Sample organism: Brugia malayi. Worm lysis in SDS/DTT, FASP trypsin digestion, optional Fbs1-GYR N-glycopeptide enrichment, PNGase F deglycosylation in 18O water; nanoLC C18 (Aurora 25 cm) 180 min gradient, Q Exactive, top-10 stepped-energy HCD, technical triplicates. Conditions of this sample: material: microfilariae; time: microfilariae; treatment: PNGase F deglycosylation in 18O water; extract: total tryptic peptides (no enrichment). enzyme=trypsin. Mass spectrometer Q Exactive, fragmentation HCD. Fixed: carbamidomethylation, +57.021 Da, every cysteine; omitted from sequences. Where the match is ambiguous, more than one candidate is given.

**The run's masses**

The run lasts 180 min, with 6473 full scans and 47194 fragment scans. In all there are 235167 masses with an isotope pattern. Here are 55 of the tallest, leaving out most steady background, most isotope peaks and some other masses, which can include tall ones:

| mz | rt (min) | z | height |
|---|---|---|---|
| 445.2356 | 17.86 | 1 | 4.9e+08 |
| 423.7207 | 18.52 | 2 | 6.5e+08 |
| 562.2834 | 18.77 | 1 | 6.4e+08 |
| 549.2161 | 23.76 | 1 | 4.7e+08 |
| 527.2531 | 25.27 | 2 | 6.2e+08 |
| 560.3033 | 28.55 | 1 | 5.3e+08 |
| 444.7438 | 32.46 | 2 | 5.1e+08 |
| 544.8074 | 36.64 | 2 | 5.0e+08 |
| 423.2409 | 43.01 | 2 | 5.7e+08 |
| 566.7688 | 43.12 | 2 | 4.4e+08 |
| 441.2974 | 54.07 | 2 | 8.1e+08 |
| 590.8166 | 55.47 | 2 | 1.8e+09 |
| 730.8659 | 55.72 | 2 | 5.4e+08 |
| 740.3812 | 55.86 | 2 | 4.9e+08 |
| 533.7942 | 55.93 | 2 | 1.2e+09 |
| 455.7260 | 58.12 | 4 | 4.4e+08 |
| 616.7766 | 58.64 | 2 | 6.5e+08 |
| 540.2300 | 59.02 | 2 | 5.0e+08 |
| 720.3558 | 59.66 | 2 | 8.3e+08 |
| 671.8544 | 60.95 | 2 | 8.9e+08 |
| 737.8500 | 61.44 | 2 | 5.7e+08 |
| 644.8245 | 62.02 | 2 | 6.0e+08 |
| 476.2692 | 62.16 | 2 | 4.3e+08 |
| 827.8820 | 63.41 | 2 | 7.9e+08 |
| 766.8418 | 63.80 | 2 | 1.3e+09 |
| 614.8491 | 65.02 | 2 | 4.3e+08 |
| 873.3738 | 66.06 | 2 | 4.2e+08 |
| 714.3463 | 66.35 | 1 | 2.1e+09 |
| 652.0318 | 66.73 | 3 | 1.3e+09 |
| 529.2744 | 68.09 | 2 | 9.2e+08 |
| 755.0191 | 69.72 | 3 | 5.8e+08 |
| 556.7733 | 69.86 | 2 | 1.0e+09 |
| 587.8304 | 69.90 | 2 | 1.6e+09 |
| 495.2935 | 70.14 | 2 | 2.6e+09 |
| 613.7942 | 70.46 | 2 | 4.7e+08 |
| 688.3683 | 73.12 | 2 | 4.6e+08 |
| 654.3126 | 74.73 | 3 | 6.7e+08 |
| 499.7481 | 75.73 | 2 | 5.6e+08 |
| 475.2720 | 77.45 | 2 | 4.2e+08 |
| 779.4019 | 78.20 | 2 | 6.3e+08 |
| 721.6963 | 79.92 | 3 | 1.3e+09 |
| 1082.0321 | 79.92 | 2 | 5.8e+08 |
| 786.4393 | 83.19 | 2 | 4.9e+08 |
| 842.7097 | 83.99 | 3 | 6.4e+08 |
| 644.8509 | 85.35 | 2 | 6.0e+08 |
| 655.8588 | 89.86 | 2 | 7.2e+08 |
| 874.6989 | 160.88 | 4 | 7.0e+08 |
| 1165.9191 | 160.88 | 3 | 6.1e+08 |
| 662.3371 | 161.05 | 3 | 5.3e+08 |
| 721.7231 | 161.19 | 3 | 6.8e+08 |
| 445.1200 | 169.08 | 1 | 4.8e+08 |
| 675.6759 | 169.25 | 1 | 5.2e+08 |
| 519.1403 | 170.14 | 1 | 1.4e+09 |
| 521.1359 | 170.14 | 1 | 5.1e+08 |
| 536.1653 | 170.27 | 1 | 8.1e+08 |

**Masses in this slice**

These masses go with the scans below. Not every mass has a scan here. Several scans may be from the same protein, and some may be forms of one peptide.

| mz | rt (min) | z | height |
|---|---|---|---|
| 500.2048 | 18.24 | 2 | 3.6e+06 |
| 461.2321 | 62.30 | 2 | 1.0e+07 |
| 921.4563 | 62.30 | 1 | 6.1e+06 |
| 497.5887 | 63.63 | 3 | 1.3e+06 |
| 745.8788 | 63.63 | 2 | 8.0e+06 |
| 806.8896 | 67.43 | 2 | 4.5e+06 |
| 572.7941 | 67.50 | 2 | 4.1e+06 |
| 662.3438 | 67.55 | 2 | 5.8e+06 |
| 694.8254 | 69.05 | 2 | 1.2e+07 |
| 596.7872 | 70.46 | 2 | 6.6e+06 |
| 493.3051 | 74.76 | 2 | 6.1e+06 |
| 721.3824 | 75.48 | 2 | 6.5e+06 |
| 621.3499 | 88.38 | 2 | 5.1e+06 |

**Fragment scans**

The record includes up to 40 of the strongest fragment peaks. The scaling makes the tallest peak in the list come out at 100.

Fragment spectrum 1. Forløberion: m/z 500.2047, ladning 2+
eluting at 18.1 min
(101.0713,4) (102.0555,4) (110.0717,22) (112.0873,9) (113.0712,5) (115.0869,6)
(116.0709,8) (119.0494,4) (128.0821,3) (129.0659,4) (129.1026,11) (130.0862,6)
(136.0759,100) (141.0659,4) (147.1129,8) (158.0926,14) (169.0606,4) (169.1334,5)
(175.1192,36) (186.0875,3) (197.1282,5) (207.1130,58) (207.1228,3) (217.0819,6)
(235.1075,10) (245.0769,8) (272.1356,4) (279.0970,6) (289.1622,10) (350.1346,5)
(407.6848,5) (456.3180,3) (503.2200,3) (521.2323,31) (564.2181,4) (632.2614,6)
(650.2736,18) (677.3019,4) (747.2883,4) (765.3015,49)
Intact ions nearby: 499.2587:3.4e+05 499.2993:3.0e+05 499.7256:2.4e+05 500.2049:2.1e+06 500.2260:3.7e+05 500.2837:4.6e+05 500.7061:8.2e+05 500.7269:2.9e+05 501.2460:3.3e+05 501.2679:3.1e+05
Call: AYDEGSSDR
ID confidence: confident
Source protein: 60S ribosomal protein L27 (Bma-rpl-27, A0A0J9Y3Y9)
Peak assignments: Imm-Y 136.0759; a2 207.1130; y7 765.3015; y1 175.1192; y5 521.2323; y6 650.2736; y1-NH3 158.0926; b2 235.1075; Imm-R-NH3 112.0873; internal DE 245.0769; y6-H2O 632.2614; internal DE-CO 217.0819; internal YD 279.0970; b3 350.1346; Imm-E 102.0555; y7-H2O 747.2883; y2-H2O 272.1356; y5-H2O 503.2200

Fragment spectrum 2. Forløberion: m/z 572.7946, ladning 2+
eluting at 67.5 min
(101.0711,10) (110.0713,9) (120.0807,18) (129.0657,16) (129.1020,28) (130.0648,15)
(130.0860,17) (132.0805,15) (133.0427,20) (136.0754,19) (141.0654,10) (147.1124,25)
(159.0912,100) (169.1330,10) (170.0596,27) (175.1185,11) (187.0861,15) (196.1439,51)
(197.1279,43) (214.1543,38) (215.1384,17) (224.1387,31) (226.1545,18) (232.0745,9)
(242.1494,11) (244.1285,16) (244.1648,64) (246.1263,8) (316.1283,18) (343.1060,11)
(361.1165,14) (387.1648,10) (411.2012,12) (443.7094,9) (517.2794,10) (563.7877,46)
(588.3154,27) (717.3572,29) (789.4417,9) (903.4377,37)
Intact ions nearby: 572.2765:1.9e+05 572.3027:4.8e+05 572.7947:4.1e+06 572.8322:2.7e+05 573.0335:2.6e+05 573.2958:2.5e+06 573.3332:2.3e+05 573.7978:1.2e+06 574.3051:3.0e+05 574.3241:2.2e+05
Call: QLWEACLPK
ID confidence: confident
Source protein: Bm4237 (Bm4237, A0A0K0JDS8)
Peak assignments: Imm-W 159.0912; y2 244.1648; parent-H2O 2+ 563.7877; a2 214.1543; y7 903.4377; b2-H2O 224.1387; y6 717.3572; y1-H2O 129.1020; y5 588.3154; y1 147.1124; Imm-C(cam) 133.0427; internal WE 316.1283; y2-H2O 226.1545; y1-NH3 130.0860; internal EAC 361.1165; b3-NH3 411.2012; b2 242.1494; internal EAC-H2O 343.1060; a1 101.0711; y4 517.2794; internal WEA 387.1648; internal AC 232.0745; y7-NH3 2+ 443.7094

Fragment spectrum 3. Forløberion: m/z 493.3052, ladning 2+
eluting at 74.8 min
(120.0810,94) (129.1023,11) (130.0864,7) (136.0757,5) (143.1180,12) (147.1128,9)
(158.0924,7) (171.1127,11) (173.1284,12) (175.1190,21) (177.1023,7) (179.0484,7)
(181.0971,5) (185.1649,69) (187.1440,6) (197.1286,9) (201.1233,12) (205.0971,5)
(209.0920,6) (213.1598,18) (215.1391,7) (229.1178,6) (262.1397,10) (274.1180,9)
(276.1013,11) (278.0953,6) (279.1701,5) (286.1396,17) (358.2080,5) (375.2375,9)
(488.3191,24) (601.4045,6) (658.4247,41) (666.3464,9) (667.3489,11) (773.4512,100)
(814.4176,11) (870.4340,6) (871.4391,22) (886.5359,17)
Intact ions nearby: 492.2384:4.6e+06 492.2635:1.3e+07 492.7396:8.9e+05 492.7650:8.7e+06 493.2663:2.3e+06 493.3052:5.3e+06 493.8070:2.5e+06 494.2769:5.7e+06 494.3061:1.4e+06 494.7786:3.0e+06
Call: VLDGLLTVR
ID confidence: confident
Source protein: Peptidyl-prolyl cis-trans isomerase (Bma-cyn-11, A0A0I9R348)
Peak assignments: y7 773.4512; a2 185.1649; y6 658.4247; y4 488.3191; y1 175.1190; b2 213.1598; internal LDG 286.1396; y8 886.5359; internal GL-CO 143.1180; internal TV 201.1233; internal TV-CO 173.1284; internal GL 171.1127; y3 375.2375; internal LT-H2O 197.1286; y1-NH3 158.0924; internal LT 215.1391; internal LT-CO 187.1440; y5 601.4045; internal LD 229.1178; y3-NH3 358.2080

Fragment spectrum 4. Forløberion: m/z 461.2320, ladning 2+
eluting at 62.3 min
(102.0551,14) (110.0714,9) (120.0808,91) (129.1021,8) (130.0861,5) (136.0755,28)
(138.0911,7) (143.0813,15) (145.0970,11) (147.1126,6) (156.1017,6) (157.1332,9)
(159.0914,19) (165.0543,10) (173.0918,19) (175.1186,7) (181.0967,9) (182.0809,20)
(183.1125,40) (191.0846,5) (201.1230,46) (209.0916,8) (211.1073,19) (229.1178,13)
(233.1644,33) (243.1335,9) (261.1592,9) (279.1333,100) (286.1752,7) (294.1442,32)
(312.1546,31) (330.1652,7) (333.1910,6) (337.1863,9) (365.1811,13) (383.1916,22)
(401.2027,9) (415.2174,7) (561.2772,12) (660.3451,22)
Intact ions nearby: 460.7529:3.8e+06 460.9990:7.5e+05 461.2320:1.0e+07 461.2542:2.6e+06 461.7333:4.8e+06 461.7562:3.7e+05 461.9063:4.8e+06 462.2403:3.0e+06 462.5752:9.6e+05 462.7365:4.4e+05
Call: EVTAIEPY
ID confidence: confident
Source protein: Bm5638 (Bm5638, A0A0J9XNP2)
Peak assignments: y2 279.1333; a2 201.1230; b3-H2O 312.1546; Imm-Y 136.0755; b4-H2O 383.1916; y1 182.0809; b2-H2O 211.1073; internal TA 173.0918; a1 102.0551; b2 229.1178; internal TA-CO 145.0970; b4 401.2027; internal IE 243.1335; internal TAIE 415.2174; internal TAI 286.1752; b3 330.1652

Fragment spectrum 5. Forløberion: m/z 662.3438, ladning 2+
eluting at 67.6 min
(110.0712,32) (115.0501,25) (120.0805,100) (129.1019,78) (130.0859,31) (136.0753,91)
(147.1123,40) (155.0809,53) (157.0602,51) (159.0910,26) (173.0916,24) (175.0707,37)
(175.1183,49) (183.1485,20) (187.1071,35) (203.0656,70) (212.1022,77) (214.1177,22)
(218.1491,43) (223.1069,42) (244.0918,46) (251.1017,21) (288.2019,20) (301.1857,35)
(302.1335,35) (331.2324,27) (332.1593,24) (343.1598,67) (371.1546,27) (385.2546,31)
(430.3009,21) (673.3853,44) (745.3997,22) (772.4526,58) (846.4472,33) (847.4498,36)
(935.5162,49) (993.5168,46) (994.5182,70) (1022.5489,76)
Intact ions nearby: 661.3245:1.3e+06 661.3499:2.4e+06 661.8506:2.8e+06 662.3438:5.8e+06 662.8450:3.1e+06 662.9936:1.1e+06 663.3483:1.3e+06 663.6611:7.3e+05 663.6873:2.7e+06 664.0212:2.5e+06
Call: SDVSYVNEVLAK
ID confidence: confident
Source protein: Bm4237 (Bm4237, A0A0K0JDS8)
Peak assignments: Imm-Y 136.0753; y1-H2O 129.1019; y9 1022.5489; b2 203.0656; internal VNE 343.1598; y7 772.4526; y8 935.5162; y6 673.3853; y2 218.1491; y1 147.1123; a2 175.0707; b3 302.1335; y1-NH3 130.0859; b4-H2O 371.1546; y3 331.2324; y4 430.3009
Another precursor seems to contribute: ATGVFTTMQPLR [z=2] - b2 173.0916; y1 175.1183; y2 288.2019; y3 385.2546; y6 745.3997; y7 846.4472; y8 993.5168

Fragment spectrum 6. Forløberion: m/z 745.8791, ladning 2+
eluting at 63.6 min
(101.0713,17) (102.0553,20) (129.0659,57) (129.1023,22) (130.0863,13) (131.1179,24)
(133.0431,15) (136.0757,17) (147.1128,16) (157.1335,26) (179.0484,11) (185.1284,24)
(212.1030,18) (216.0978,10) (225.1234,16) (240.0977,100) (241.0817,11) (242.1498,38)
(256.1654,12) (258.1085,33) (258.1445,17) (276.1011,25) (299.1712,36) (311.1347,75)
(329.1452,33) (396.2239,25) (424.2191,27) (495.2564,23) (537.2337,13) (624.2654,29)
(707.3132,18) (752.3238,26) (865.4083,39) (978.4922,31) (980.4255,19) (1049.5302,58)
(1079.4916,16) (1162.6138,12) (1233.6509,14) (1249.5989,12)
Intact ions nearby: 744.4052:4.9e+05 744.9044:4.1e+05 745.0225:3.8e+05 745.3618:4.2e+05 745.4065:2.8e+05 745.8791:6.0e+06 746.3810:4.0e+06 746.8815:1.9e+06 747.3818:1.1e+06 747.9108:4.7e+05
Call: EQAIALLQSCTEK
ID confidence: confident
Source protein: Bm4237 (Bm4237, A0A0K0JDS8)
Peak assignments: b2-H2O 240.0977; b3-H2O 311.1347; y9 1049.5302; y7 865.4083; internal LQ 242.1498; b2 258.1085; b3 329.1452; y8 978.4922; y5 624.2654; b4-H2O 424.2191; internal AI-CO 157.1335; y6 752.3238; internal AI 185.1284; b5-H2O 495.2564; y1-H2O 129.1023; a1 102.0553; Imm-Q 101.0713; y2-H2O 258.1445; y1 147.1128; Imm-C(cam) 133.0431; y11 1233.6509; y4 537.2337; y1-NH3 130.0863; y10 1162.6138; internal AIA 256.1654; b2-NH3 241.0817; internal QS 216.0978

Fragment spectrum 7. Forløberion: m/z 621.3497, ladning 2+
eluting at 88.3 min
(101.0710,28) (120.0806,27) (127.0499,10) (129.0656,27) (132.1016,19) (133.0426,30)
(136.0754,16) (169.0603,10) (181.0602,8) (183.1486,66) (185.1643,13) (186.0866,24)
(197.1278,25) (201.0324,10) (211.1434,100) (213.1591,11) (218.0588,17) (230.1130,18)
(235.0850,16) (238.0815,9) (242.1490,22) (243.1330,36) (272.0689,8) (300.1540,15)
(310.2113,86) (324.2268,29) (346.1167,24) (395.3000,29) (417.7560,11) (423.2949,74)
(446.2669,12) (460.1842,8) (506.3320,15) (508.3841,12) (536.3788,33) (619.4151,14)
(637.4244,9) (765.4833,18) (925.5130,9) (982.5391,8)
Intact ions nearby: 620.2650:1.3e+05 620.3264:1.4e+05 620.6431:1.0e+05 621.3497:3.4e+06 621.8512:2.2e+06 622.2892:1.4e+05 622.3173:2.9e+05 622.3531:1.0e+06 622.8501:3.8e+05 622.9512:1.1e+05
Call: IPIVITQCGQL
ID confidence: confident
Source protein: Peptidyl-prolyl cis-trans isomerase (Bma-cyn-11, A0A0I9R348)
Peak assignments: b2 211.1434; internal PIV 310.2113; b4 423.2949; a2 183.1486; y2-NH3 243.1330; b5 536.3788; Imm-C(cam) 133.0426; b3 324.2268; a4 395.3000; Imm-Q 101.0710; internal GQ 186.0866; internal QCG 346.1167; y2-H2O 242.1490; y1 132.1016; b7 765.4833; internal TQ 230.1130; internal CG 218.0588; y3-NH3 300.1540; b6-H2O 619.4151; internal IV-CO 185.1643; a5 508.3841; internal IV 213.1591; b6 637.4244; b8 925.5130; b9 982.5391; y4-NH3 460.1842

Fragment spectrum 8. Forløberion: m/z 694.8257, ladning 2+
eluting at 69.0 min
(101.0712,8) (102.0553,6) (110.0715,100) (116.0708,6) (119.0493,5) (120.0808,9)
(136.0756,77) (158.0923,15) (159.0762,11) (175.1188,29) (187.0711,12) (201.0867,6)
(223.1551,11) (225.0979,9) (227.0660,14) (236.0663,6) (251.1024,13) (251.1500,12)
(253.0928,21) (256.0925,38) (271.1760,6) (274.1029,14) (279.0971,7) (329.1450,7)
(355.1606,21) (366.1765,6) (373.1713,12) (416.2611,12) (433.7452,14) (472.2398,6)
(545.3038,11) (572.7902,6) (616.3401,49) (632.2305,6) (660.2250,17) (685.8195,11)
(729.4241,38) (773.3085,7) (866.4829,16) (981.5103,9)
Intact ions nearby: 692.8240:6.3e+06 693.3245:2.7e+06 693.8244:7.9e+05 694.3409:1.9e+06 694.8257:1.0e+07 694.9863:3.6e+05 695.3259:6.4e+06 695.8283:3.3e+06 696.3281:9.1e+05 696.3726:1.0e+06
Call: [Acetyl]-SDYDHLAEQLR
ID confidence: confident
Source protein: Peptidyl-prolyl cis-trans isomerase (Bma-cyn-11, A0A0I9R348)
Peak assignments: Imm-H 110.0715; Imm-Y 136.0756; y5 616.3401; y6 729.4241; y1 175.1188; internal DH 253.0928; b5 660.2250; y7 866.4829; y1-NH3 158.0923; y7 2+ 433.7452; b2-H2O 227.0660; internal DY-CO 251.1024; y3 416.2611; internal HL 251.1500; internal HL-CO 223.1551; parent-H2O 2+ 685.8195; y4 545.3038; internal DH-CO 225.0979; y8 981.5103; Imm-Q 101.0712; internal AEQ 329.1450; internal DY 279.0971; b6 773.3085; internal DHL 366.1765; y2-NH3 271.1760; internal AE 201.0867; a1 102.0553; a5 632.2305; y9 2+ 572.7902

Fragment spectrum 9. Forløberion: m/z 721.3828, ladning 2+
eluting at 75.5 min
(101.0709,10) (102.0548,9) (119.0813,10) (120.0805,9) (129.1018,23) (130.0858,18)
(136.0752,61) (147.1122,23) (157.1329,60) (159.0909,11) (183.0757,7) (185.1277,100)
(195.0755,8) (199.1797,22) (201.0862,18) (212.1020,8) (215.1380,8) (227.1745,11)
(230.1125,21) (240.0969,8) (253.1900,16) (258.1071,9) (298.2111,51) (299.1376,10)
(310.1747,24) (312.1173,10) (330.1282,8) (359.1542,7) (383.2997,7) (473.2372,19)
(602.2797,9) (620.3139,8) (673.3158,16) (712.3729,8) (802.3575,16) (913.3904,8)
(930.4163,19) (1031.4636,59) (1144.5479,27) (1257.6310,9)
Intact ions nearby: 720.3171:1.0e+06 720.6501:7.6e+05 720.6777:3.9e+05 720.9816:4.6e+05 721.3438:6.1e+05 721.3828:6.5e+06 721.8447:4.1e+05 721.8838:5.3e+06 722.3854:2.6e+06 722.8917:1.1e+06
Call: LALLTQEAEYYK
ID confidence: confident
Source protein: Bm4237 (Bm4237, A0A0K0JDS8)
Peak assignments: b2 185.1277; Imm-Y 136.0752; a2 157.1329; y8 1031.4636; b3 298.2111; y9 1144.5479; y2 310.1747; y1 147.1122; y1-H2O 129.1018; internal LL-CO 199.1797; internal TQ 230.1125; y3 473.2372; y7 930.4163; y1-NH3 130.0858; internal EA 201.0862; y6 802.3575; y5 673.3158; internal LL 227.1745; Imm-Q 101.0709; internal EAE-H2O 312.1173; y4 602.2797; y10 1257.6310; Imm-E 102.0548; internal QE 258.1071; internal TQ-H2O 212.1020; y10-H2O 2+ 620.3139; parent-H2O 2+ 712.3729; internal LT 215.1380; y7-NH3 913.3904; internal QE-H2O 240.0969; internal EAE 330.1282; internal TQE 359.1542; internal EA-H2O 183.0757

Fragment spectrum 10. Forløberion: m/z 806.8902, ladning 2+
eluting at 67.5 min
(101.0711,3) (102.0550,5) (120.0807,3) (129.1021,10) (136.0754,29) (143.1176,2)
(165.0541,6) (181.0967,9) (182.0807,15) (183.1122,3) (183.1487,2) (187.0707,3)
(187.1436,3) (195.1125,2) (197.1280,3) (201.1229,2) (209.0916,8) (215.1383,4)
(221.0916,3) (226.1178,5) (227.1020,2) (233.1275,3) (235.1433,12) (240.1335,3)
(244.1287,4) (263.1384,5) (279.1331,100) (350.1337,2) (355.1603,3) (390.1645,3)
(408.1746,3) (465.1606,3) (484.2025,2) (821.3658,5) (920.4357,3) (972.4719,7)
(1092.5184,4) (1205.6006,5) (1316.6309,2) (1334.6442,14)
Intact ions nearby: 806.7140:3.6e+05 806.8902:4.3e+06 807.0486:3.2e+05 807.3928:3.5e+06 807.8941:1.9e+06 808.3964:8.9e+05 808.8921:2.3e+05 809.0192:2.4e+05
Compared with scan 4, this peptide measures about 691.32 Da heavier. The peaks in common include that scan's y1 and y2. Shifted by that mass: that scan's b2 to 920.4357 (b8 here), b4 to 1092.5184 (b10 here).
Call: VYGEDKEVTAIEPY
ID confidence: confident
Source protein: Bm5638 (Bm5638, A0A0J9XNP2)
Peak assignments: y2 279.1331; Imm-Y 136.0754; y1 182.0807; b12 1334.6442; a2 235.1433; internal EP-H2O 209.0916; b7 821.3658; b11 1205.6006; b2 263.1384; Imm-E 102.0550; b10 1092.5184; internal DK 244.1287; y3-H2O 390.1645; internal GE 187.0707; b8 920.4357; y3 408.1746; internal YGED 465.1606; internal YG 221.0916; internal VT-H2O 183.1122; internal VT 201.1229; internal EP 227.1020; internal YGE 350.1337; b12-H2O 1316.6309

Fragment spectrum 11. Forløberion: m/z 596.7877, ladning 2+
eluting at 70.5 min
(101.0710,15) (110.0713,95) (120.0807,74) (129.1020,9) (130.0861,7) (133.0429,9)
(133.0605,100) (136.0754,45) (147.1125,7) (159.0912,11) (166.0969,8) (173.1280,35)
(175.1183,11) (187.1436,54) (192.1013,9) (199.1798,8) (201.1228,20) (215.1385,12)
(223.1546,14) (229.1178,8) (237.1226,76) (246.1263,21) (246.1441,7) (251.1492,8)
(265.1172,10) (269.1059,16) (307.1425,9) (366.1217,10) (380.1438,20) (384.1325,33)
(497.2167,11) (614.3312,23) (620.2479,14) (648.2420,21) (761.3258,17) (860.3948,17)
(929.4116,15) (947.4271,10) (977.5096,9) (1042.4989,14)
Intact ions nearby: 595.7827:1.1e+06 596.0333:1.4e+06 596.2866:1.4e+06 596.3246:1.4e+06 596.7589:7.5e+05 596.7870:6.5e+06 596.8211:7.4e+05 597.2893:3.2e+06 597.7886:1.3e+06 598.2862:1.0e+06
Call: TYDMHIVSLN
ID confidence: confident
Source protein: Bm5638 (Bm5638, A0A0J9XNP2)
Peak assignments: y1 133.0605; Imm-H 110.0713; a2 237.1226; Imm-Y 136.0754; internal SL-CO 173.1280; internal DMH 384.1325; b5 648.2420; b3 380.1438; internal SL 201.1228; b6 761.3258; b7 860.3948; internal MH 269.1059; b8-H2O 929.4116; b9-H2O 1042.4989; a5 620.2479; internal HI-CO 223.1546; internal DMHI 497.2167; b2 265.1172; b8 947.4271; internal HI 251.1492; y2-NH3 229.1178; y2 246.1441

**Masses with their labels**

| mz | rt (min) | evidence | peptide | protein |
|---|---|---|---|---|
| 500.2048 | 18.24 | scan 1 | AYDEGSSDR | Bma-rpl-27 |
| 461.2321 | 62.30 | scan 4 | EVTAIEPY | Bm5638 (A0A0J9XNP2) |
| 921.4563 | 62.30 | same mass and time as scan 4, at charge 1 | EVTAIEPY | Bm5638 (A0A0J9XNP2) |
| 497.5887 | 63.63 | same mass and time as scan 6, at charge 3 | EQAIALLQSCTEK | Bm4237 (A0A0K0JDS8) |
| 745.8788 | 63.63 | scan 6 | EQAIALLQSCTEK | Bm4237 (A0A0K0JDS8) |
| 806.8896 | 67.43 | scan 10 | VYGEDKEVTAIEPY | Bm5638 (A0A0J9XNP2) |
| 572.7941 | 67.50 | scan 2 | QLWEACLPK | Bm4237 (A0A0K0JDS8) |
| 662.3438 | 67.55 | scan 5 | SDVSYVNEVLAK | Bm4237 (A0A0K0JDS8) |
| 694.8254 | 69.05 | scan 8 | [Acetyl]-SDYDHLAEQLR | Bma-cyn-11 |
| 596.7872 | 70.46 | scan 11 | TYDMHIVSLN | Bm5638 (A0A0J9XNP2) |
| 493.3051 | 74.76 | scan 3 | VLDGLLTVR | Bma-cyn-11 |
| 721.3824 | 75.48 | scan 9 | LALLTQEAEYYK | Bm4237 (A0A0K0JDS8) |
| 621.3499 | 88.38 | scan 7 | IPIVITQCGQL | Bma-cyn-11 |

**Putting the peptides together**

- Scans 2, 5, 6 and 9: 4 peptides of Bm4237 (Bm4237, A0A0K0JDS8). These scans cover residues 72-80, 85-96 and 102-126 of its 141 residues.
- Scans 3, 7 and 8: 3 peptides of Peptidyl-prolyl cis-trans isomerase (Bma-cyn-11, A0A0I9R348). These scans cover residues 11-21, 159-167 and 182-192 of its 192 residues.
- Scans 4, 10 and 11: 3 peptides of Bm5638 (Bm5638, A0A0J9XNP2). These scans cover residues 60-73 and 105-114 of its 126 residues.